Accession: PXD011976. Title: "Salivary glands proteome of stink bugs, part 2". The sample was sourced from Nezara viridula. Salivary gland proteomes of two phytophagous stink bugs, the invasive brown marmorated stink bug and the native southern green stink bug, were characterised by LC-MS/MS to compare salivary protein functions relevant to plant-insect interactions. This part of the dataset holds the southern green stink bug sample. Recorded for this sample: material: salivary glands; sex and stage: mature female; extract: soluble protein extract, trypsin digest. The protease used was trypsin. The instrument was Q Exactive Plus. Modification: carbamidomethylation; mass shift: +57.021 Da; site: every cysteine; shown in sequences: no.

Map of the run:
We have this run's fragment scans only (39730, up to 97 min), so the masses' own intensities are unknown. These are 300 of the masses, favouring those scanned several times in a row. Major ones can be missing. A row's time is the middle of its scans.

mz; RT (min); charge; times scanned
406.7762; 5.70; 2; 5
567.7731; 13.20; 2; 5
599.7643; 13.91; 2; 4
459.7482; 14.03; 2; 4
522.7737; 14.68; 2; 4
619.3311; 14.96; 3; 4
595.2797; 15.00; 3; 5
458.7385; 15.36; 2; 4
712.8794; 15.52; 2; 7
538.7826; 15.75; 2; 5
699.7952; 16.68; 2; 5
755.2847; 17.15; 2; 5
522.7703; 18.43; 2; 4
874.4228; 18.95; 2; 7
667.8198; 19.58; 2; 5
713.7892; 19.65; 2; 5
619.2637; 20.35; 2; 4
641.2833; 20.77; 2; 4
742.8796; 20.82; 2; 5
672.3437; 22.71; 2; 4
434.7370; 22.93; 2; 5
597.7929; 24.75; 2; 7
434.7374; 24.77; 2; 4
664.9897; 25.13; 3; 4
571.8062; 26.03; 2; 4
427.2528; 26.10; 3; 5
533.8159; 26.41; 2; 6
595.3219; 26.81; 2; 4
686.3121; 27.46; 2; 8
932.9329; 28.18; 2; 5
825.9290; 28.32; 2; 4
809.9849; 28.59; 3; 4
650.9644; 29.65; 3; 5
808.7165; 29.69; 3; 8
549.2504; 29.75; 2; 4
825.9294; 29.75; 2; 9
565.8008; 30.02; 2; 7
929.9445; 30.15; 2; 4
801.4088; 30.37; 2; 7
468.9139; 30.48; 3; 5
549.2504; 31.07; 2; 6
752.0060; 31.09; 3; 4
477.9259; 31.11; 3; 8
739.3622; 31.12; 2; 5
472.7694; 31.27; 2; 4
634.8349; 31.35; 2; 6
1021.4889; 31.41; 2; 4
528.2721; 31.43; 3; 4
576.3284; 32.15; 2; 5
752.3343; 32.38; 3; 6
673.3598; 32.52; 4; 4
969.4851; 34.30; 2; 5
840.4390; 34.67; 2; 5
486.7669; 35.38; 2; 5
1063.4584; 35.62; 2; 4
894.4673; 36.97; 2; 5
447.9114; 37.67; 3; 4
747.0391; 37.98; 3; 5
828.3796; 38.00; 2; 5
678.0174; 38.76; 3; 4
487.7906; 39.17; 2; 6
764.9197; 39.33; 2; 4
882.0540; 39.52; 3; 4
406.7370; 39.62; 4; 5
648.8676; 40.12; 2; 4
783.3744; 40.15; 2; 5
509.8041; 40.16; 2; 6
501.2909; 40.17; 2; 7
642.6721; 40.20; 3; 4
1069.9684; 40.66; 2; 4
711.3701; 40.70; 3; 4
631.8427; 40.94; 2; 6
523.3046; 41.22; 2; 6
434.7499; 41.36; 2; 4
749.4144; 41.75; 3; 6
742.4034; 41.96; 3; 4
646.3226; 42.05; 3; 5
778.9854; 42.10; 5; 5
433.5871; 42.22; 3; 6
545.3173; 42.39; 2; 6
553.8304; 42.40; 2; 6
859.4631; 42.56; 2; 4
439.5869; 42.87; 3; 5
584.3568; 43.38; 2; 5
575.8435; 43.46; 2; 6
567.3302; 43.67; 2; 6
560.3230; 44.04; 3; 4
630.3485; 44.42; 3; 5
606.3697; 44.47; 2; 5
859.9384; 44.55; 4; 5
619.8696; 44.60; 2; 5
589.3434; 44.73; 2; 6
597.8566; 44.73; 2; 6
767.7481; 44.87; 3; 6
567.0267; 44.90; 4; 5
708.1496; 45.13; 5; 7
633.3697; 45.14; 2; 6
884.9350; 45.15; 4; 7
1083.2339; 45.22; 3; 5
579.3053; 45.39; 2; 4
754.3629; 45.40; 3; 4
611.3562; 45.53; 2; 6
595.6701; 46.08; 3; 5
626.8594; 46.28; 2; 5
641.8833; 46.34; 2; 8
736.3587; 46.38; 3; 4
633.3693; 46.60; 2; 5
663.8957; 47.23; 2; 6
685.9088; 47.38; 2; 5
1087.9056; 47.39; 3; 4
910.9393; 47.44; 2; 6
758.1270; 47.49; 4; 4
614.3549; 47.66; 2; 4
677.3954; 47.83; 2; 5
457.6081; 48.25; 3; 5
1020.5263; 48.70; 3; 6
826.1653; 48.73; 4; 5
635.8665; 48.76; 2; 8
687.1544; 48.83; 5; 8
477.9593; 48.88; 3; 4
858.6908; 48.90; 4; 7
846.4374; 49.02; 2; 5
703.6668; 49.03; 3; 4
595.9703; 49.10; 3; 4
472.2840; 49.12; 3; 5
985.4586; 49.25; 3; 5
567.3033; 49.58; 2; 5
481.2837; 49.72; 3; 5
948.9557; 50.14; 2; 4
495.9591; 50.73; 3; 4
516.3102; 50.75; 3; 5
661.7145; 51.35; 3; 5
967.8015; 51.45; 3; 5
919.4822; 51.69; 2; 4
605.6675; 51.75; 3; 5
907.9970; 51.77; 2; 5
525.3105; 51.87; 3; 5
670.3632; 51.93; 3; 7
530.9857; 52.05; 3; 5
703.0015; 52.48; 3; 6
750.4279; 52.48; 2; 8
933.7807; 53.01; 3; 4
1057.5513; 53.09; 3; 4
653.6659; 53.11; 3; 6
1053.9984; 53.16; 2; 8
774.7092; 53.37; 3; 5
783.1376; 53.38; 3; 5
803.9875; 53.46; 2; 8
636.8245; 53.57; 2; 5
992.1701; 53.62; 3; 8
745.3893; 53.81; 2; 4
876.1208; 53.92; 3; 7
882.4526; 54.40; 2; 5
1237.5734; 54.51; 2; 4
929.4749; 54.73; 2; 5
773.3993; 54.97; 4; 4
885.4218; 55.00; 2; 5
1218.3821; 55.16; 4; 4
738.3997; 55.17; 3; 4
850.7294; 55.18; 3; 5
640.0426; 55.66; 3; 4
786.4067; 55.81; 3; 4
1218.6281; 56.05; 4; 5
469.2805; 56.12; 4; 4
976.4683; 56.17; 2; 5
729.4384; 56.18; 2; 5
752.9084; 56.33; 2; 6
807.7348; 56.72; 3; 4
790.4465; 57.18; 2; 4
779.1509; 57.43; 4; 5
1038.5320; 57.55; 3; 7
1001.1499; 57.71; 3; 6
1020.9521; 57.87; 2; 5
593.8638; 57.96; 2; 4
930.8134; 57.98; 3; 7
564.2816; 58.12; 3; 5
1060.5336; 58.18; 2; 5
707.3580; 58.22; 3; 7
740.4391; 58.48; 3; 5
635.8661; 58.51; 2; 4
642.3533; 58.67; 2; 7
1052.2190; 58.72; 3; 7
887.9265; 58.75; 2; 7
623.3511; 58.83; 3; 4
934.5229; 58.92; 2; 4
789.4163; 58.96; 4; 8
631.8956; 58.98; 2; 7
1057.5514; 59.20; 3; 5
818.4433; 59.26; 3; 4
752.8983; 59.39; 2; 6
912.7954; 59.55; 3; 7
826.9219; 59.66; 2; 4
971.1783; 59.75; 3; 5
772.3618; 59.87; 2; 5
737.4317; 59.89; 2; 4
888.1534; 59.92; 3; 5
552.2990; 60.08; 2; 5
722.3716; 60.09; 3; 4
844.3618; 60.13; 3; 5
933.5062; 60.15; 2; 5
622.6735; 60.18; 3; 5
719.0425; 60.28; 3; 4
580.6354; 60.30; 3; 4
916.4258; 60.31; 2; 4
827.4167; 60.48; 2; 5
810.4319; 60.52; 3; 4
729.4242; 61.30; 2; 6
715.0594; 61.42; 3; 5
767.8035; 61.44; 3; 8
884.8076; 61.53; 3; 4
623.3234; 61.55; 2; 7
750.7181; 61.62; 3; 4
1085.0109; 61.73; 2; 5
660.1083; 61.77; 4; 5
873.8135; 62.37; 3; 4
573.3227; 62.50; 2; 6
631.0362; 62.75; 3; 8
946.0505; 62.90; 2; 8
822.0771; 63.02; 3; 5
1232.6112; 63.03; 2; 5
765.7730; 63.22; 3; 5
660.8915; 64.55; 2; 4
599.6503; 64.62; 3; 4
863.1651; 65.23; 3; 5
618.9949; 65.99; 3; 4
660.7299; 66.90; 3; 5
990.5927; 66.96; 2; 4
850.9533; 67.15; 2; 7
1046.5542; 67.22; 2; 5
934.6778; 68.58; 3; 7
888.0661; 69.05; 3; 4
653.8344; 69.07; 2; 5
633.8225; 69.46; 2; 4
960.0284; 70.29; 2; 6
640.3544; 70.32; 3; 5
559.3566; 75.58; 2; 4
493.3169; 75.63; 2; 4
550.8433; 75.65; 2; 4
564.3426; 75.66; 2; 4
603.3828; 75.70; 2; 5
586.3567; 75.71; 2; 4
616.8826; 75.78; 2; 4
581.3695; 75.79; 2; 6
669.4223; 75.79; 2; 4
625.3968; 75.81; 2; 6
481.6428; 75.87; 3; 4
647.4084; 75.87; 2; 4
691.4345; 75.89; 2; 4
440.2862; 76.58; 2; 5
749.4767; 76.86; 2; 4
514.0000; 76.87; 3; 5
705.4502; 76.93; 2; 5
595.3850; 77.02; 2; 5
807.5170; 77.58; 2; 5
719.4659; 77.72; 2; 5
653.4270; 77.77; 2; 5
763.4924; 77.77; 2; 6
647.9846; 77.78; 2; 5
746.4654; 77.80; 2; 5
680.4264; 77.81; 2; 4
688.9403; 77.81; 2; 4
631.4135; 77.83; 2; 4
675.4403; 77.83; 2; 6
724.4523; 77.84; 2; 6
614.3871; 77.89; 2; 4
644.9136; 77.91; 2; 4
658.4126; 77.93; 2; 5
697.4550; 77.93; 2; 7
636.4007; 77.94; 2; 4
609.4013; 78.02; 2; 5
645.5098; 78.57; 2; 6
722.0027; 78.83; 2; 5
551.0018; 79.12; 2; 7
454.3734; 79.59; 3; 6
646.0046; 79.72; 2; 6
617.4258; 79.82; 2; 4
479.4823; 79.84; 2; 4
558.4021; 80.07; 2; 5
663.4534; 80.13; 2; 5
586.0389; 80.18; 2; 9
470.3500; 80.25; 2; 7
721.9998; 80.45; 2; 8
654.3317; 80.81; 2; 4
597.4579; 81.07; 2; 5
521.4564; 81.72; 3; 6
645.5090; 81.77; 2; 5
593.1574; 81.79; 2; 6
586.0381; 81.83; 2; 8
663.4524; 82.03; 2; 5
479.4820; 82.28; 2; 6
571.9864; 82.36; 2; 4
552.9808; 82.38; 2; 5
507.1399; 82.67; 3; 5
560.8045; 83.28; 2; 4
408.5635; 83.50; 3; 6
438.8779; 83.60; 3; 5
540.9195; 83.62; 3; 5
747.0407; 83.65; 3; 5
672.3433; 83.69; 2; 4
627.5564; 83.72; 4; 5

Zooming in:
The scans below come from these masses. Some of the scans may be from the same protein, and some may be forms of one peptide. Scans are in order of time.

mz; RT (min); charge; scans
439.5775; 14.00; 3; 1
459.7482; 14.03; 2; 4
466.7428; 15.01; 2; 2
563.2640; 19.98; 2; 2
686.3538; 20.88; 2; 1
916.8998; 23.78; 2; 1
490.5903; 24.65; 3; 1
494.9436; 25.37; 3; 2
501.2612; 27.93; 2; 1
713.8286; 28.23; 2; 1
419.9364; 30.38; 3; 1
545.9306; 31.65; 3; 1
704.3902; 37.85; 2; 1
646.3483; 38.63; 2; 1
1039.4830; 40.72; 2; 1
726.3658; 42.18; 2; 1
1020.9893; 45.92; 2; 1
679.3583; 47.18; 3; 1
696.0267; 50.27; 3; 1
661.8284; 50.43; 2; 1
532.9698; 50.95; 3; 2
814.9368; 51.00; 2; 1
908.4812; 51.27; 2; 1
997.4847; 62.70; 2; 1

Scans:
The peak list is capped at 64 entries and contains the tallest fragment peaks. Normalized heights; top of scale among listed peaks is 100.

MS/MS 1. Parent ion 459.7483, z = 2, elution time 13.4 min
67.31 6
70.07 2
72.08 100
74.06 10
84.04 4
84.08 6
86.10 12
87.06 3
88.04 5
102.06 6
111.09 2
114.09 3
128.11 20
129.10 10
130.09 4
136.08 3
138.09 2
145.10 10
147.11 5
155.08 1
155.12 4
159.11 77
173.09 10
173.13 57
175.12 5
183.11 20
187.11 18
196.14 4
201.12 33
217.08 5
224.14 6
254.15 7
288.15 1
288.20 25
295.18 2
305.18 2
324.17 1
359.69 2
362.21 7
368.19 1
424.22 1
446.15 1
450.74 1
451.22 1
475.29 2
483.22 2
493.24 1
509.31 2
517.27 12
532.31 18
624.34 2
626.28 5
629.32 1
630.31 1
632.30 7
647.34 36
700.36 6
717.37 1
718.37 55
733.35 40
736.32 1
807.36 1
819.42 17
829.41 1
Ranking: none found

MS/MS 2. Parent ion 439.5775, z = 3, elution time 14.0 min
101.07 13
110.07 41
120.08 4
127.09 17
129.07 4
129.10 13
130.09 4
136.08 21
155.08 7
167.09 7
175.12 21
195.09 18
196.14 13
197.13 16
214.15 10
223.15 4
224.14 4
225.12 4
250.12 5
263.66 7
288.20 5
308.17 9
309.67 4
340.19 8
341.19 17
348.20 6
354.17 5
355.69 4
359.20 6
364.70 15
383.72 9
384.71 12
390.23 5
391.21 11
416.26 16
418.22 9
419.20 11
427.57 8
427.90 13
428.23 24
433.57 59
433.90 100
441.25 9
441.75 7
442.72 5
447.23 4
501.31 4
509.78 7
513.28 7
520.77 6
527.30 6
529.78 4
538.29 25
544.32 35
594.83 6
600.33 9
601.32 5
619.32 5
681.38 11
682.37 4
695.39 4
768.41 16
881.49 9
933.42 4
Ranking:
#1 QLGHLSHQQLR: confident
Protein: Cation-transporting ATPase (NEZAVI_LOCUS261, A0A9P0H1E2)
Identified fragments:
ion	m/z
a1	101.07
imm. H	110.07
internal GH-CO	167.09
y1	175.12
internal GH	195.09
a2	214.15
b2-H2O	224.14
b2-NH3	225.12
y2	288.20
internal LGH	308.17
b6-H2O^2+	309.67
y8^3+	340.19
y5^2+	341.19
y9^3+	359.20
y6^2+	384.71
y3	416.26
b4-H2O	418.22
b4-NH3	419.20
parent-H2O^3+	433.57
parent-NH3^3+	433.90
y7^2+	441.25
b8-NH3^2+	442.72
y8^2+	509.78
y4-NH3	527.30
y9-NH3^2+	529.78
y9^2+	538.29
y4	544.32
y10^2+	594.83
b6-NH3	619.32
y5	681.38
y6	768.41
y7	881.49

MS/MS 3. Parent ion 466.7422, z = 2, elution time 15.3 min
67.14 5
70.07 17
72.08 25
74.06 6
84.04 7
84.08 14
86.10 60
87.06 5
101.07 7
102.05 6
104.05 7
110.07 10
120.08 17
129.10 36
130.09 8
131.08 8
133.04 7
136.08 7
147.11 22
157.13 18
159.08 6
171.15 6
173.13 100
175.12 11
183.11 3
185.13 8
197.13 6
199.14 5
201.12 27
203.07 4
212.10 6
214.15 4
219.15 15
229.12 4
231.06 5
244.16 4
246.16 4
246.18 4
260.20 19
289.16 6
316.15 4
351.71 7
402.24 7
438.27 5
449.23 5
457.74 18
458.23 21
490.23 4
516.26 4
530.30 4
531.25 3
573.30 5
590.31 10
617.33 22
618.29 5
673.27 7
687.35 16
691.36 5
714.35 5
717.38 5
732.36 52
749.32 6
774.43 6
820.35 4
Ranking:
#1 SLDSQINR: confident
Protein: Leucine carboxyl methyltransferase 1 (NEZAVI_LOCUS13487, A0A9P0HNH6)
Identified fragments:
ion	m/z
imm. Q-NH3	84.04
imm. L/I	86.10
imm. N	87.06
imm. Q	101.07
a2	173.13
y1	175.12
b2-H2O	183.11
b2	201.12
internal DS	203.07
internal LD	229.12
y2	289.16
b3	316.15
y3	402.24
parent-H2O^2+	457.74
parent-NH3^2+	458.23
y4	530.30
y5	617.33
y6-H2O	714.35
y6	732.36

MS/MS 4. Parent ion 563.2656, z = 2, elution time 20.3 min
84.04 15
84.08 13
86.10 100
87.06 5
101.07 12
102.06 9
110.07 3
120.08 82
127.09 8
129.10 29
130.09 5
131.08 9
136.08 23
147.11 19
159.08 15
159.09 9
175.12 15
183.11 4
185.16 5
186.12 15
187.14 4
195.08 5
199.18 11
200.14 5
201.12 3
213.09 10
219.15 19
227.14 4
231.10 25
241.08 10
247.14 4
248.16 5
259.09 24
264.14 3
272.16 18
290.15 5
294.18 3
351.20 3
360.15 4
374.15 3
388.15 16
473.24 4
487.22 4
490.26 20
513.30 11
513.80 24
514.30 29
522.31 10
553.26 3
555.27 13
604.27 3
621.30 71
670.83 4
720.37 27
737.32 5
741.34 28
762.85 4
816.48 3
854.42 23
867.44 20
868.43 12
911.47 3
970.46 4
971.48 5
Ranking:
#1 EEFVMNQTK: confident
Protein: 5'-3' exoribonuclease (NEZAVI_LOCUS4271, A0A9P0EBU1)
Identified fragments:
ion	m/z
imm. E-H2O	84.04
imm. K-NH3	84.08
imm. N	87.06
imm. Q	101.07
a1	102.06
imm. F	120.08
y1-H2O	129.10
y1-NH3	130.09
y1	147.11
a2	231.10
b2-H2O	241.08
y2	248.16
b2	259.09
internal MNQ	374.15
b3-H2O	388.15
y4-NH3	473.24
b4-H2O	487.22
y4	490.26
y5-NH3	604.27
y5	621.30
y6	720.37
y7	867.44
Likely interfering peptide: SAIISTYNEK/2 at m/z 563.29, with b2 159.08, b3 272.16, y4 553.26, y6 741.34, y7 854.42

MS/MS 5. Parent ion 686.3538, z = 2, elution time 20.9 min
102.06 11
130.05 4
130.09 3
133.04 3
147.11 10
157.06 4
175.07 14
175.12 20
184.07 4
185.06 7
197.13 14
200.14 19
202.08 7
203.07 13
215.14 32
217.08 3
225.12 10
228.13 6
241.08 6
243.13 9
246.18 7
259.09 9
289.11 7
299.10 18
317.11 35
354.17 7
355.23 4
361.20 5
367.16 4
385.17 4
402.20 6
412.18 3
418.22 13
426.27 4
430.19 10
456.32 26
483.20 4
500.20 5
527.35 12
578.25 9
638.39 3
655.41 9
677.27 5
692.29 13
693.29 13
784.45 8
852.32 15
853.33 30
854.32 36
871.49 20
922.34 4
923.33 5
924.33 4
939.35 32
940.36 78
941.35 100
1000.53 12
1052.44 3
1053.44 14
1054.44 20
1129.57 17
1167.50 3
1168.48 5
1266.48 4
Ranking:
#1 EIEESEQAPIVK: confident
Protein: Cation-transporting ATPase (NEZAVI_LOCUS261, A0A9P0H1E2)
Identified fragments:
ion	m/z
a1	102.06
y1-NH3	130.09
y1	147.11
a2	215.14
b2-H2O	225.12
b2	243.13
y2	246.18
b3-H2O	354.17
y4	456.32
b4-H2O	483.20
y5	527.35
y6-NH3	638.39
y6	655.41
y7	784.45
y8	871.49
y9	1000.53
y10	1129.57
Likely interfering peptide: DSNLSCNCGWR/2 at m/z 684.77, with y1 175.12, b2 203.07, b3 317.11, y2 361.20, y3 418.22, b4 430.19, y4 578.25, y5 692.29, y6 852.32, y7 939.35, y8 1052.44

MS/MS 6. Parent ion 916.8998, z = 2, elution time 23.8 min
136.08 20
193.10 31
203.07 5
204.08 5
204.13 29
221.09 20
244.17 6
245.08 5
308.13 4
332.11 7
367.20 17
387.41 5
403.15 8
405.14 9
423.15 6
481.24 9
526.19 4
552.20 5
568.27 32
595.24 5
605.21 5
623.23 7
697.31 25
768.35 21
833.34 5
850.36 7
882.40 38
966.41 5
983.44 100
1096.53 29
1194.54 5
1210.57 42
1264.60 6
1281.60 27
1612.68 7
Ranking:
#1 GYSDEANLTNAESNYGK: confident
Protein: Cation-transporting ATPase (NEZAVI_LOCUS261, A0A9P0H1E2)
Identified fragments:
ion	m/z
imm. Y	136.08
a2	193.10
internal SD	203.07
y2	204.13
b2	221.09
internal DE	245.08
b3	308.13
internal SDE	332.11
y3	367.20
b4-H2O	405.14
b4	423.15
y4	481.24
y5	568.27
b6	623.23
y6	697.31
y7	768.35
b8	850.36
y8	882.40
y9-NH3	966.41
y9	983.44
y10	1096.53
y11	1210.57
y12	1281.60

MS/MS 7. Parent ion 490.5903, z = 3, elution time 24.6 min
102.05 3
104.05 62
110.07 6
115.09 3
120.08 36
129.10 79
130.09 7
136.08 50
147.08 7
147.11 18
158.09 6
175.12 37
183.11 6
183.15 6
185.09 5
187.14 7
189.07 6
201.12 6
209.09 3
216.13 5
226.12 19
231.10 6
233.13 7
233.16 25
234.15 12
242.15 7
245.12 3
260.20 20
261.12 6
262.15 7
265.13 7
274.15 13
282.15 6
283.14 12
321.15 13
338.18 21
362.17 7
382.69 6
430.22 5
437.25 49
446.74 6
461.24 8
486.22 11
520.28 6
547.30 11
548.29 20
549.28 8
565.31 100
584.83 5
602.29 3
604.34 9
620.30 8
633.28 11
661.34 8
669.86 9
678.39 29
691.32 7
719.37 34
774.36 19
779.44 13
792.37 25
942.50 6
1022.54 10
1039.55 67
Ranking:
#1 MGNKPYTIQVYR: confident
Protein: Cation-transporting ATPase (NEZAVI_LOCUS261, A0A9P0H1E2)
Identified fragments:
ion	m/z
imm. M	104.05
imm. Y	136.08
y1-NH3	158.09
y1	175.12
b2	189.07
internal PY-CO	233.13
internal IQ	242.15
internal PY	261.12
y2-NH3	321.15
y2	338.18
internal PYT	362.17
y3	437.25
y8^2+	520.28
y4-H2O	547.30
y4-NH3	548.29
y4	565.31
y11-NH3^2+	661.34
y11^2+	669.86
y5	678.39
b6	691.32
b7-H2O	774.36
y6	779.44
b7	792.37
y7	942.50
y8-NH3	1022.54
y8	1039.55

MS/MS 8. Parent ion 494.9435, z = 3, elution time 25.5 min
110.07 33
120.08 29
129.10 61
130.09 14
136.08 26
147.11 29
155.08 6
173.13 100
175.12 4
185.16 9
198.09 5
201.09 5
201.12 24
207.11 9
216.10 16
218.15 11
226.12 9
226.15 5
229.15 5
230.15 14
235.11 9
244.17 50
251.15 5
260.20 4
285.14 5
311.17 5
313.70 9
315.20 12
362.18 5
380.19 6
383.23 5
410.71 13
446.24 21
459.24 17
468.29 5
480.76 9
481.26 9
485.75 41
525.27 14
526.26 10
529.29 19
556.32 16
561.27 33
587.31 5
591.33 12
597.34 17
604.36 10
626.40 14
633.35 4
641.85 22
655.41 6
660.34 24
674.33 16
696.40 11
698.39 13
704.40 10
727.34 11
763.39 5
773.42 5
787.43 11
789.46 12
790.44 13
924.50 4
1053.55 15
Ranking:
#1 SITKEDIVEHLAK: confident
Protein: Cation-transporting ATPase (NEZAVI_LOCUS261, A0A9P0H1E2)
Identified fragments:
ion	m/z
imm. H	110.07
y1-H2O	129.10
y1-NH3	130.09
y1	147.11
a2	173.13
b2	201.12
y2	218.15
internal EHL-H2O	362.18
internal EHL	380.19
y4	468.29
y10^2+	591.33
y5	597.34
b11^2+	633.35
y11^2+	641.85
b12-NH3^2+	660.34
b6	674.33
y6	696.40
y12^2+	698.39
b7	787.43
y8	924.50
y9	1053.55

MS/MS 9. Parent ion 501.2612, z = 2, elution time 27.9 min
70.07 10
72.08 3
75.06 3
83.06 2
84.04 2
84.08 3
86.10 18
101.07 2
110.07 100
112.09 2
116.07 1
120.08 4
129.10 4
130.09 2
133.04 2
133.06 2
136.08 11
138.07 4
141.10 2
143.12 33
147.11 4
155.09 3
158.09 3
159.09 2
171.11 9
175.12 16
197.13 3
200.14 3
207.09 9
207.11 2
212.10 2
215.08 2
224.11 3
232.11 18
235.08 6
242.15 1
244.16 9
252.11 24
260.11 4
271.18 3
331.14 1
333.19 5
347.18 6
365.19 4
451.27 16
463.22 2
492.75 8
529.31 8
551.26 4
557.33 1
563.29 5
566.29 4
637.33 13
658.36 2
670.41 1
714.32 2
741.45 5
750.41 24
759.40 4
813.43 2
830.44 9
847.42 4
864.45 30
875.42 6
Ranking:
#1 HNLADYLR: confident
Protein: Cation-transporting ATPase (NEZAVI_LOCUS261, A0A9P0H1E2)
Identified fragments:
ion	m/z
imm. L/I	86.10
imm. H	110.07
imm. R-NH3	112.09
imm. Y	136.08
y1-NH3	158.09
y1	175.12
a2	224.11
b2-NH3	235.08
b2	252.11
y2-NH3	271.18
b3-H2O	347.18
b3	365.19
y3	451.27
internal LADY	463.22
parent-NH3^2+	492.75
b5	551.26
y4	566.29
y5	637.33
b6	714.32
y6	750.41
y7-NH3	847.42
y7	864.45
Likely interfering peptide: GIATEPVWK/2 at m/z 500.78, with y1 147.11, b2 171.11, b3 242.15, y2 333.19, y4 529.31, y5 658.36, y6 759.40, y7 830.44

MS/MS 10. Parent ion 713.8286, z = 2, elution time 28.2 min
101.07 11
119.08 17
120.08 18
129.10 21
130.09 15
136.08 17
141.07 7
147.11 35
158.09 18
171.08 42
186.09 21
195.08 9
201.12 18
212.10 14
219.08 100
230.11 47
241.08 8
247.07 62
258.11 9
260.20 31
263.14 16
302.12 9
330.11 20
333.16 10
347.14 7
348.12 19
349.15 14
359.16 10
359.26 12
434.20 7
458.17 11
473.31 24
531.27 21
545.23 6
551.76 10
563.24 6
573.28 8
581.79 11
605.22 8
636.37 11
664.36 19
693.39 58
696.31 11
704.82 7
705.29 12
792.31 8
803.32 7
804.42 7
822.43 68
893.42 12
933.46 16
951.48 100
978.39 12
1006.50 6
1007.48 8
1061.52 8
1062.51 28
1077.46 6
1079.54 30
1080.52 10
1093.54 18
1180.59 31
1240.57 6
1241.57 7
Ranking:
#1 DMTQEEGYNVLK: confident
Protein: Cation-transporting ATPase (NEZAVI_LOCUS261, A0A9P0H1E2)
Identified fragments:
ion	m/z
imm. Q	101.07
y1-H2O	129.10
y1-NH3	130.09
imm. Y	136.08
y1	147.11
internal TQ-H2O	212.10
a2	219.08
internal TQ	230.11
b2	247.07
internal QE	258.11
y2	260.20
b3-H2O	330.11
b3	348.12
internal TQE	359.16
y3	359.26
internal GYNV	434.20
b4-H2O	458.17
y4	473.31
y9-H2O^2+	531.27
y10-H2O^2+	581.79
b5	605.22
y5	636.37
y6	693.39
parent-H2O^2+	704.82
y7-H2O	804.42
y7	822.43
y8-H2O	933.46
y8	951.48
y9-H2O	1061.52
y9-NH3	1062.51
y9	1079.54
y10	1180.59

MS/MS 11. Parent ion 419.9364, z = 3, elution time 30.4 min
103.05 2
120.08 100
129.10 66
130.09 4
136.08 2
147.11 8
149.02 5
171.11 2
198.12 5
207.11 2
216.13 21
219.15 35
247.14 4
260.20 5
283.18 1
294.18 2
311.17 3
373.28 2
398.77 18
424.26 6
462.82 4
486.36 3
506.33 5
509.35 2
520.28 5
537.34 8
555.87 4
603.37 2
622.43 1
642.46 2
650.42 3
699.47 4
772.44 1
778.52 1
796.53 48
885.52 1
Ranking:
#1 FVSKPGGVLILK: confident
Protein: Cation-transporting ATPase (NEZAVI_LOCUS261, A0A9P0H1E2)
Identified fragments:
ion	m/z
imm. F	120.08
y1-H2O	129.10
y1-NH3	130.09
y1	147.11
internal SK-H2O	198.12
internal SK	216.13
a2	219.15
b2	247.14
y2	260.20
internal KPG	283.18
internal PGGV	311.17
y3	373.28
y8^2+	398.77
internal PGGVL	424.26
y9^2+	462.82
y4	486.36
y10^2+	506.33
internal PGGVLI	537.34
y11^2+	555.87
y6	642.46
y7	699.47
b8	772.44
y8	796.53
b9	885.52

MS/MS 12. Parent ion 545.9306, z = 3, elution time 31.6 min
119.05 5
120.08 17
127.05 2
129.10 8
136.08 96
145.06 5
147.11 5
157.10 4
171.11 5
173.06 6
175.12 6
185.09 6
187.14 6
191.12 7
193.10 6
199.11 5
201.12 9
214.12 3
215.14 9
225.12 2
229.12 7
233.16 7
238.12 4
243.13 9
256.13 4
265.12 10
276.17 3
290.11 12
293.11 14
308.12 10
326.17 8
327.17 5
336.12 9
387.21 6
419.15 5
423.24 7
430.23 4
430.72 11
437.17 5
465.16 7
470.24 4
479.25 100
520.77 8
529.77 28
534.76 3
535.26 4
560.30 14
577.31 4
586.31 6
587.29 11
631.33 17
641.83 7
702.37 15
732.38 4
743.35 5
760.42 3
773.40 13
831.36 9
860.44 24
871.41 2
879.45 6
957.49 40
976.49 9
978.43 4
Ranking:
#1 N(+0.98)GYELTPSAAAHFTR: confident
Protein: Cation-transporting ATPase (NEZAVI_LOCUS261, A0A9P0H1E2)
Identified fragments:
ion	m/z
imm. F	120.08
imm. Y	136.08
a2	145.06
internal PS-CO	157.10
internal TP-CO	171.11
b2	173.06
y1	175.12
internal PS	185.09
internal LT-CO	187.14
internal TP	199.11
internal AAA	214.12
internal LT	215.14
internal EL-H2O	225.12
internal PSA-H2O	238.12
internal EL	243.13
internal PSA	256.13
internal YE-CO	265.12
y2	276.17
internal YE	293.11
a3	308.12
internal PSAA	327.17
b3	336.12
y7^2+	387.21
y3	423.24
y8^2+	430.72
a4	437.17
b4	465.16
y9-H2O^2+	470.24
y9^2+	479.25
y10-H2O^2+	520.77
y10^2+	529.77
internal PSAAAH	535.26
y4	560.30
y11-H2O^2+	577.31
y11^2+	586.31
y5	631.33
y12-H2O^2+	641.83
y6	702.37
y7	773.40
y8	860.44
y9	957.49

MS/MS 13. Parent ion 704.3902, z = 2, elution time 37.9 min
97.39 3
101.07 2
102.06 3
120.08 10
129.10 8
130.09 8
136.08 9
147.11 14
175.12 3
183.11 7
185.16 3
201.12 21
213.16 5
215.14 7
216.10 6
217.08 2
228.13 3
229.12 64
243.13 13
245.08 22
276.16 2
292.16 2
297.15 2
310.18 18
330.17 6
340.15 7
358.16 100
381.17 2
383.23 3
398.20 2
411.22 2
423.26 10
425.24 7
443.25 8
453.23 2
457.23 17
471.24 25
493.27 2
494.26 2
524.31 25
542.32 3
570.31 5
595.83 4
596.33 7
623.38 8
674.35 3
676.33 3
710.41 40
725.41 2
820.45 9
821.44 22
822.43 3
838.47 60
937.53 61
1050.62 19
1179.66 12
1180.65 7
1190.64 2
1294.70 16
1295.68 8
Ranking:
#1 IDELVQSVTLYK: confident
Protein: Cation-transporting ATPase (NEZAVI_LOCUS261, A0A9P0H1E2)
Identified fragments:
ion	m/z
imm. Q	101.07
imm. E	102.06
y1-H2O	129.10
y1-NH3	130.09
imm. Y	136.08
y1	147.11
internal LV-CO	185.16
a2	201.12
internal LV	213.16
internal TL	215.14
internal QS	216.10
internal DE-CO	217.08
internal VQ	228.13
b2	229.12
internal EL	243.13
internal DE	245.08
y2-H2O	292.16
y2	310.18
a3	330.17
b3-H2O	340.15
b3	358.16
y7-NH3^2+	411.22
y3	423.26
a4	443.25
b4-H2O	453.23
internal DELV	457.23
b4	471.24
y4	524.31
a5	542.32
b5	570.31
y5	623.38
y6	710.41
y7-H2O	820.45
y7-NH3	821.44
y7	838.47
y8	937.53
y9	1050.62
y10	1179.66

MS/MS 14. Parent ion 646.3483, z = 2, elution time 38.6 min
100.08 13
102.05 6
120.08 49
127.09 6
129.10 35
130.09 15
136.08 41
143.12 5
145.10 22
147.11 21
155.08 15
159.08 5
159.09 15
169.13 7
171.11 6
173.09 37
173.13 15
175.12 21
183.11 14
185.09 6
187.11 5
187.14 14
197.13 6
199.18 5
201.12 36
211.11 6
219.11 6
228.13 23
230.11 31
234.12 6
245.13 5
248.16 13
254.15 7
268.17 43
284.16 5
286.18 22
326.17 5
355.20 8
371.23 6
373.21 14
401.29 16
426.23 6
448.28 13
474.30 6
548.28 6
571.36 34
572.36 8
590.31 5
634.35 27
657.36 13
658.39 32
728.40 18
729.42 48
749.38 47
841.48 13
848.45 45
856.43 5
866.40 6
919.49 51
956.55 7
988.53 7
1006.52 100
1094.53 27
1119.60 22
Ranking:
#1 ATLSAVDWSLTK: confident
Protein: Cation-transporting ATPase (NEZAVI_LOCUS261, A0A9P0H1E2)
Identified fragments:
ion	m/z
y1-H2O	129.10
y1-NH3	130.09
internal AV-CO	143.12
a2	145.10
y1	147.11
b2-H2O	155.08
internal SA	159.08
imm. W	159.09
internal AV	171.11
b2	173.09
internal LS-CO	173.13
internal LS-H2O	183.11
internal LS	201.12
y2	248.16
b3-H2O	268.17
b4-H2O	355.20
internal LSAV	371.23
b4	373.21
b5-H2O	426.23
y4	448.28
y5	634.35
y6	749.38
y7	848.45
y8	919.49
y9	1006.52
y10	1119.60

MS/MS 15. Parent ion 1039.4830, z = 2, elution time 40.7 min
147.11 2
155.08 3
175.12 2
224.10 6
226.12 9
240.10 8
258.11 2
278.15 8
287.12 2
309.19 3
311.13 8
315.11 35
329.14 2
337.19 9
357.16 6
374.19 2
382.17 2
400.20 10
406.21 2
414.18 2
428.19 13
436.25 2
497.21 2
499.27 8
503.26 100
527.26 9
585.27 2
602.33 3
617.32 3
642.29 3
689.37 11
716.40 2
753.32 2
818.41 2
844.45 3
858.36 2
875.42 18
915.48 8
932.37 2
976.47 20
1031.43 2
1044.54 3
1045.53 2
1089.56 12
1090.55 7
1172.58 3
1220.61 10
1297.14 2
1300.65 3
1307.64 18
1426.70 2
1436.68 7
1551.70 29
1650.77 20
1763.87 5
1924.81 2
Ranking:
#1 GPCIVDESMLTGESVPQMK: confident
Protein: Cation-transporting ATPase (NEZAVI_LOCUS261, A0A9P0H1E2)
Identified fragments:
ion	m/z
y1	147.11
b2	155.08
internal PQ	226.12
y2	278.15
a3	287.12
b3	315.11
internal PQM	357.16
a4	400.20
y3	406.21
b4	428.19
a5	499.27
y4	503.26
b5	527.26
internal PCIVD	585.27
y5	602.33
b6	642.29
y6	689.37
b7-H2O	753.32
y7	818.41
b8	858.36
y8	875.42
y9	976.47
y10	1089.56
y11	1220.61
y12	1307.64
y13	1436.68
y14	1551.70
y15	1650.77
y16	1763.87

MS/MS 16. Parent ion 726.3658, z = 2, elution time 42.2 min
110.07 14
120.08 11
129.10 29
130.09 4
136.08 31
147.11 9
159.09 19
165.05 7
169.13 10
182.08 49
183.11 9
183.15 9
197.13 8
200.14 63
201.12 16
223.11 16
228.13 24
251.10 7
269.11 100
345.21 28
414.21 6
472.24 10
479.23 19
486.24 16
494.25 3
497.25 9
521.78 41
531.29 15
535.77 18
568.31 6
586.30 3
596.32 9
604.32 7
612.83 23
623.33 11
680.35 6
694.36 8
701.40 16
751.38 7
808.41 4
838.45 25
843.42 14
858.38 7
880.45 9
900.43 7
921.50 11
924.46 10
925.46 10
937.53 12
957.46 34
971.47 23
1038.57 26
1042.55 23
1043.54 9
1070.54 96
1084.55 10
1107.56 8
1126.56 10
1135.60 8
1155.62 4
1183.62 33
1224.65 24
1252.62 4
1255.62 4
Ranking:
#1 VPFAAHGYGGLISY: probable
Protein: Cation-transporting ATPase (NEZAVI_LOCUS261, A0A9P0H1E2)
Identified fragments:
ion	m/z
imm. H	110.07
imm. F	120.08
imm. Y	136.08
a2	169.13
y1	182.08
internal IS-H2O	183.11
b2	197.13
internal IS	201.12
internal GGL	228.13
y2-H2O	251.10
y2	269.11
b10^2+	479.23
b11^2+	535.77
b6	623.33
b7	680.35
b9	900.43
b10	957.46
a11	1042.55
b11	1070.54
b12	1183.62
y12	1255.62

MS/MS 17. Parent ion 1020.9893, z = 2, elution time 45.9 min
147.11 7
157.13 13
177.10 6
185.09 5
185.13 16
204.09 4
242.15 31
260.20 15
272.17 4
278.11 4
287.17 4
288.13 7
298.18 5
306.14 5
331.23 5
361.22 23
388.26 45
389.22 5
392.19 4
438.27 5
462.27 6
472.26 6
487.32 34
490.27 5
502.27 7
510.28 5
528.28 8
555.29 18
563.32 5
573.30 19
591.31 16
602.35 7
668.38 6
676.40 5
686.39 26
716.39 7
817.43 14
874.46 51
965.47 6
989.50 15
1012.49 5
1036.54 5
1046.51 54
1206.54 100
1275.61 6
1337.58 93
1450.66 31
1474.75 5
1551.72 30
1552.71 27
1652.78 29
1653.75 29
Ranking:
#1 ALGFTTLMCGDGTNDVGALK: confident
Protein: Cation-transporting ATPase (NEZAVI_LOCUS261, A0A9P0H1E2)
Identified fragments:
ion	m/z
y1	147.11
a2	157.13
b2	185.13
b3	242.15
y2	260.20
internal GFT-H2O	288.13
internal GFT	306.14
y3	331.23
a4	361.22
y4	388.26
b4	389.22
a5	462.27
b5-H2O	472.26
y5	487.32
b5	490.27
a6	563.32
b6-H2O	573.30
b6	591.31
y6	602.35
b7-H2O	686.39
y7	716.39
y8	817.43
y9	874.46
y10	989.50
parent-NH3^2+	1012.49
y11	1046.51
y12	1206.54
y13	1337.58
y14	1450.66
y15	1551.72
y16	1652.78
b16	1653.75

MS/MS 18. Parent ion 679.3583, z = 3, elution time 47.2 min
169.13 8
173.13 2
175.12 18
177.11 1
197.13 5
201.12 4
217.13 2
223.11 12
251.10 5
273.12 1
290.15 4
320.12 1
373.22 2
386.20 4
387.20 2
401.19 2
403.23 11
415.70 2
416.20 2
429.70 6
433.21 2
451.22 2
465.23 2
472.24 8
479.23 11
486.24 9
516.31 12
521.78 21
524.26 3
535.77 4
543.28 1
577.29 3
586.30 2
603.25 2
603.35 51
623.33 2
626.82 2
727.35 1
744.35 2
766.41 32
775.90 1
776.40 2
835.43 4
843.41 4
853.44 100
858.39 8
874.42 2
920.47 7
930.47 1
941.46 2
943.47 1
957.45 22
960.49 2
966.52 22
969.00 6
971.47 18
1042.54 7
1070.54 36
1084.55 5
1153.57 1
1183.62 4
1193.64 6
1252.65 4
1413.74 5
Relative to scan 16, the neutral mass is about 584.34 Da heavier. The peaks in common include scan 16's b2, b6, b10, b10^2+, b11, b11^2+ and b12. Shifted by that mass: that scan's y1 to 766.41 (y6 here), y2 to 853.44 (y7 here).
Ranking:
#1 VPFAAHGYGGLISYSILDR: confident
Protein: Cation-transporting ATPase (NEZAVI_LOCUS261, A0A9P0H1E2)
Identified fragments:
ion	m/z
a2	169.13
internal IS-CO	173.13
y1	175.12
b2	197.13
internal IS	201.12
internal SY-CO	223.11
internal SY	251.10
y2-NH3	273.12
y2	290.15
y3-NH3	386.20
y3	403.23
internal ISYS	451.22
b10^2+	479.23
y4	516.31
internal PFAAH	524.26
b11^2+	535.77
y5	603.35
b6	623.33
b13-H2O^2+	626.82
y6	766.41
y14^2+	775.90
y14^2+ M+1	776.40
y7-H2O	835.43
b8	843.41
y7	853.44
y17^2+	920.47
b10	957.45
y18-NH3^2+	960.49
y8	966.52
y18^2+	969.00
a11	1042.54
b11	1070.54
b12	1183.62
y11	1193.64
b13-H2O	1252.65
y13	1413.74

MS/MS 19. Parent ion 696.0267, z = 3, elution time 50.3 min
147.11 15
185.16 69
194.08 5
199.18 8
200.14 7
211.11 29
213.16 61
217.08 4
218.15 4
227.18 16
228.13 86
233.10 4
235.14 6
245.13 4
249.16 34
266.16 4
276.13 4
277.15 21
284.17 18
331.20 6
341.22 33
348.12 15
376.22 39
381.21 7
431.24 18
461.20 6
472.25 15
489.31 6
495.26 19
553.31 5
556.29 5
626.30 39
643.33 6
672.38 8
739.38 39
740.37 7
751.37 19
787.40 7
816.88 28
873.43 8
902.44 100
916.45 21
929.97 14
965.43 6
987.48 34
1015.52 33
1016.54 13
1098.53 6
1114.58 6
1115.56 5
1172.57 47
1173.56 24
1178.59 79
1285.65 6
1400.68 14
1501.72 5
Ranking:
#1 VQLIMTDLGQAEDQIFHK: confident
Protein: 5'-3' exoribonuclease (NEZAVI_LOCUS4271, A0A9P0EBU1)
Identified fragments:
ion	m/z
y1	147.11
a2	200.14
b2-NH3	211.11
b2	228.13
y2-H2O	266.16
y2	284.17
b3	341.22
internal MTD	348.12
y3	431.24
internal IMTD	461.20
y11^2+	643.33
y5	672.38
y13^2+	751.37
y6	787.40
y14^2+	816.88
y15^2+	873.43
y7	916.45
y16^2+	929.97
y8	987.48
y9-NH3	1098.53
y9	1115.56
y10	1172.57
y11	1285.65
y12	1400.68
y13	1501.72

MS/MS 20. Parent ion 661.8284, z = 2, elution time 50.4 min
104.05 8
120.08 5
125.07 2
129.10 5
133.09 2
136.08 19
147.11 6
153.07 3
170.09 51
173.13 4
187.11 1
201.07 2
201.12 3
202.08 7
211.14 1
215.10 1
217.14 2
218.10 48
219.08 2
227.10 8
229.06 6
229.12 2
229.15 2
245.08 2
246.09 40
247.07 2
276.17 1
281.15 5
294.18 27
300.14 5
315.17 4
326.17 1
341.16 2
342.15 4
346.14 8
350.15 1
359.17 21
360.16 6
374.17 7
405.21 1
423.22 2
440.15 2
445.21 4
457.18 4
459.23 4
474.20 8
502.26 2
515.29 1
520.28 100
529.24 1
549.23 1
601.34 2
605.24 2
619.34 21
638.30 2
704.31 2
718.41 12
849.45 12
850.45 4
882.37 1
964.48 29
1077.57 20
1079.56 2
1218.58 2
Ranking:
#1 NMLDMVVPEFK: confident
Protein: Cation-transporting ATPase (NEZAVI_LOCUS261, A0A9P0H1E2)
Identified fragments:
ion	m/z
imm. M	104.05
imm. F	120.08
y1-H2O	129.10
y1	147.11
internal LD-CO	201.12
a2	218.10
internal DM-CO	219.08
internal PE	227.10
b2-NH3	229.06
internal LD	229.12
b2	246.09
internal DM	247.07
y2-H2O	276.17
y2	294.18
internal VPE	326.17
b3-H2O	341.16
b3-NH3	342.15
internal DMV	346.14
b3	359.17
internal MLD	360.16
internal PEF	374.17
y3-H2O	405.21
y3	423.22
b4-NH3	457.18
internal LDMV	459.23
b4	474.20
y4-H2O	502.26
y4	520.28
y5-H2O	601.34
b5	605.24
y5	619.34
b6	704.31
y6	718.41
y7	849.45
y8	964.48
y9	1077.57

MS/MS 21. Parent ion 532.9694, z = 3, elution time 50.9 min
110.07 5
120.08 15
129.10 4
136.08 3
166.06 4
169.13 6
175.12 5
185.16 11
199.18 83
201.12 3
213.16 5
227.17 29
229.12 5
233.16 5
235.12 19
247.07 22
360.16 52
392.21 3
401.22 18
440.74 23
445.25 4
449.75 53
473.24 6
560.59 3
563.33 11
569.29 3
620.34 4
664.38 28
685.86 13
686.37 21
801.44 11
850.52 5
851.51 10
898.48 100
Ranking:
#1 LLMDLLPHTAVFAR: confident
Protein: Cation-transporting ATPase (NEZAVI_LOCUS261, A0A9P0H1E2)
Identified fragments:
ion	m/z
imm. H	110.07
imm. F	120.08
y1	175.12
a2	199.18
internal DL-CO	201.12
b2	227.17
internal DL	229.12
internal PH	235.12
internal MD	247.07
internal LMD	360.16
y7-H2O^2+	392.21
y7^2+	401.22
y8-H2O^2+	440.74
a4	445.25
y8^2+	449.75
b4	473.24
y5	563.33
y11^2+	620.34
y6	664.38
y12^2+	685.86
y12^2+ M+1	686.37
y7	801.44
y8	898.48

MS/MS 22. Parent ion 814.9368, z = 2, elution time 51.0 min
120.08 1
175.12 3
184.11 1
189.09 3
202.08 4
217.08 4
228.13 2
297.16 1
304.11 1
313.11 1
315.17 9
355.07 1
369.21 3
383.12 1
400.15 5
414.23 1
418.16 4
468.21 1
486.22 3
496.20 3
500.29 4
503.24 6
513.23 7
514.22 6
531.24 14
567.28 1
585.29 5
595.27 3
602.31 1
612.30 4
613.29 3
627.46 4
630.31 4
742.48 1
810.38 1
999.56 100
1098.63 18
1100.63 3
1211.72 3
Ranking:
#1 SESNLVPCDILLLR: confident
Protein: Cation-transporting ATPase (NEZAVI_LOCUS261, A0A9P0H1E2)
Identified fragments:
ion	m/z
y1	175.12
a2	189.09
internal SN	202.08
b2	217.08
internal NL	228.13
internal SNL-H2O	297.16
b3	304.11
internal SNL	315.17
b4-H2O	400.15
internal SNLV	414.23
b4	418.16
y8^2+	500.29
a5	503.24
b5-H2O	513.23
b5-NH3	514.22
b5	531.24
b6-H2O	612.30
b6-NH3	613.29
y5	627.46
b6	630.31
y6	742.48
y8	999.56
y9	1098.63
y10	1211.72

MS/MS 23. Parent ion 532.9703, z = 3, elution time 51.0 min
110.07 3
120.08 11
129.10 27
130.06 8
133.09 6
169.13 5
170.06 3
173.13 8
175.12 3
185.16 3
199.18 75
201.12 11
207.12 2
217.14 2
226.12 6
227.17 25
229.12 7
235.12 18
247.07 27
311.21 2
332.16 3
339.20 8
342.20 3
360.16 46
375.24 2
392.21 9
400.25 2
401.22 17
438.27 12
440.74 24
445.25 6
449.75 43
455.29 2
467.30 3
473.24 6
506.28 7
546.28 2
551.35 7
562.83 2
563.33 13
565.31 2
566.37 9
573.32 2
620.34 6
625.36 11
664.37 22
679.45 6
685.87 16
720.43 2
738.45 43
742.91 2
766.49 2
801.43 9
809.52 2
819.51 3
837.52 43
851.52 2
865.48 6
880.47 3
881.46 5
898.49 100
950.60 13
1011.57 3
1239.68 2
The same precursor as scan 21 and at about the same time. Recurring here: scan 21's y5, y6, y7, y7^2+, y8, y8^2+, y11^2+ and y12^2+.
Ranking:
#1 LLMDLLPHTAVFAR: confident
Protein: Cation-transporting ATPase (NEZAVI_LOCUS261, A0A9P0H1E2)
Identified fragments:
ion	m/z
imm. H	110.07
imm. F	120.08
y1	175.12
a2	199.18
internal DL-CO	201.12
internal PH-CO	207.12
b2	227.17
internal DL	229.12
internal PH	235.12
internal MD	247.07
internal DLL	342.20
internal LMD	360.16
y7-H2O^2+	392.21
y7^2+	401.22
y8-H2O^2+	440.74
a4	445.25
y8^2+	449.75
b4	473.24
y9^2+	506.28
y10^2+	562.83
y5	563.33
y11^2+	620.34
y6	664.37
y12^2+	685.87
y7	801.43
y8-H2O	880.47
y8-NH3	881.46
y8	898.49
y9	1011.57
y11	1239.68

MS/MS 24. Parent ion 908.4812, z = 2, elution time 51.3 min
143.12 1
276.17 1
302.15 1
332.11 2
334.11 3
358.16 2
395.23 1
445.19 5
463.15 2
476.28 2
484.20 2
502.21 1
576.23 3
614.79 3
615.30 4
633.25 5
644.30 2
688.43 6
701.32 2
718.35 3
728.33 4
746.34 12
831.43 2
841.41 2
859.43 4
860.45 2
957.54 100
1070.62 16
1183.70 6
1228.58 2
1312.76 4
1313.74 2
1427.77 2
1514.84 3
Ranking:
#1 GIMSDELIPGDIVSITR: confident
Protein: Cation-transporting ATPase (NEZAVI_LOCUS261, A0A9P0H1E2)
Identified fragments:
ion	m/z
a2	143.12
y2	276.17
b3	302.15
internal SDE	332.11
internal MSD	334.11
internal DEL	358.16
internal SDEL	445.19
internal MSDE	463.15
y4	476.28
b6	633.25
y6	688.43
a7	718.35
b7-H2O	728.33
b7	746.34
a8	831.43
b8-H2O	841.41
b8	859.43
y9	957.54
y10	1070.62
y11	1183.70
y12	1312.76
y13	1427.77

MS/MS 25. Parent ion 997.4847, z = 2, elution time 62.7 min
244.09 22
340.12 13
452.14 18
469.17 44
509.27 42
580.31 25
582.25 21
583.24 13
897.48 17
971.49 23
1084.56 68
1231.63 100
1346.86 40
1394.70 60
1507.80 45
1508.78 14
Ranking:
#1 ENGGELYFLDYLASFQK: confident
Protein: Cation-transporting ATPase (NEZAVI_LOCUS261, A0A9P0H1E2)
Identified fragments:
ion	m/z
b2	244.09
b4-H2O	340.12
b5-H2O	469.17
y4	509.27
y5	580.31
b6-H2O	582.25
b6-NH3	583.24
y8	971.49
y9	1084.56
y10	1231.63
y11	1394.70
y12	1507.80

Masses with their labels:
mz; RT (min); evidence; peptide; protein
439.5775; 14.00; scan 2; QLGHLSHQQLR; Cation-transporting ATPase (A0A9P0H1E2)
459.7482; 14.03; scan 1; unlabelled; -
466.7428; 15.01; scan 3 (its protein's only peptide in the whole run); SLDSQINR; Leucine carboxyl methyltransferase 1 (A0A9P0HNH6) (rests on one peptide)
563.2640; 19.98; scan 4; EEFVMNQTK; 5'-3' exoribonuclease (A0A9P0EBU1)
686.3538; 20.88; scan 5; EIEESEQAPIVK; Cation-transporting ATPase (A0A9P0H1E2)
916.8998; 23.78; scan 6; GYSDEANLTNAESNYGK; Cation-transporting ATPase (A0A9P0H1E2)
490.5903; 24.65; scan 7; MGNKPYTIQVYR; Cation-transporting ATPase (A0A9P0H1E2)
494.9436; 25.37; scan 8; SITKEDIVEHLAK; Cation-transporting ATPase (A0A9P0H1E2)
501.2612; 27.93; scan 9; HNLADYLR; Cation-transporting ATPase (A0A9P0H1E2)
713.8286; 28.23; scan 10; DMTQEEGYNVLK; Cation-transporting ATPase (A0A9P0H1E2)
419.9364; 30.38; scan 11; FVSKPGGVLILK; Cation-transporting ATPase (A0A9P0H1E2)
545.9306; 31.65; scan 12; N(+0.98)GYELTPSAAAHFTR; Cation-transporting ATPase (A0A9P0H1E2)
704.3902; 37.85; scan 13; IDELVQSVTLYK; Cation-transporting ATPase (A0A9P0H1E2)
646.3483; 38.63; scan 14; ATLSAVDWSLTK; Cation-transporting ATPase (A0A9P0H1E2)
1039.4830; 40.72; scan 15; GPCIVDESMLTGESVPQMK; Cation-transporting ATPase (A0A9P0H1E2)
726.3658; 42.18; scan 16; VPFAAHGYGGLISY; Cation-transporting ATPase (A0A9P0H1E2)
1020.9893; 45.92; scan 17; ALGFTTLMCGDGTNDVGALK; Cation-transporting ATPase (A0A9P0H1E2)
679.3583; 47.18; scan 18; VPFAAHGYGGLISYSILDR; Cation-transporting ATPase (A0A9P0H1E2)
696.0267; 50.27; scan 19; VQLIMTDLGQAEDQIFHK; 5'-3' exoribonuclease (A0A9P0EBU1)
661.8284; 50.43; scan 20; NMLDMVVPEFK; Cation-transporting ATPase (A0A9P0H1E2)
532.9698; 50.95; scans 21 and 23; LLMDLLPHTAVFAR; Cation-transporting ATPase (A0A9P0H1E2)
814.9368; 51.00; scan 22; SESNLVPCDILLLR; Cation-transporting ATPase (A0A9P0H1E2)
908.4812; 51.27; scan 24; GIMSDELIPGDIVSITR; Cation-transporting ATPase (A0A9P0H1E2)
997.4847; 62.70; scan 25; ENGGELYFLDYLASFQK; Cation-transporting ATPase (A0A9P0H1E2)

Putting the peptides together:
- Scans 2, 5, 6, 7, 8, 9, 10, 11, 12, 13, 14, 15, 16, 17, 18, 20, 21, 22, 23, 24 and 25: 20 peptides of Cation-transporting ATPase (NEZAVI_LOCUS261, A0A9P0H1E2). These scans cover residues 6-17, 161-188, 247-258, 264-313, 490-501, 589-599, 660-671, 719-732, 747-766, 829-840, 1058-1080, 1097-1132, 1137-1148 and 1180-1192 of its 1193 residues.
- Scans 4 and 19: 2 peptides of 5'-3' exoribonuclease (NEZAVI_LOCUS4271, A0A9P0EBU1). These scans cover residues 250-258 and 383-400 of its 878 residues.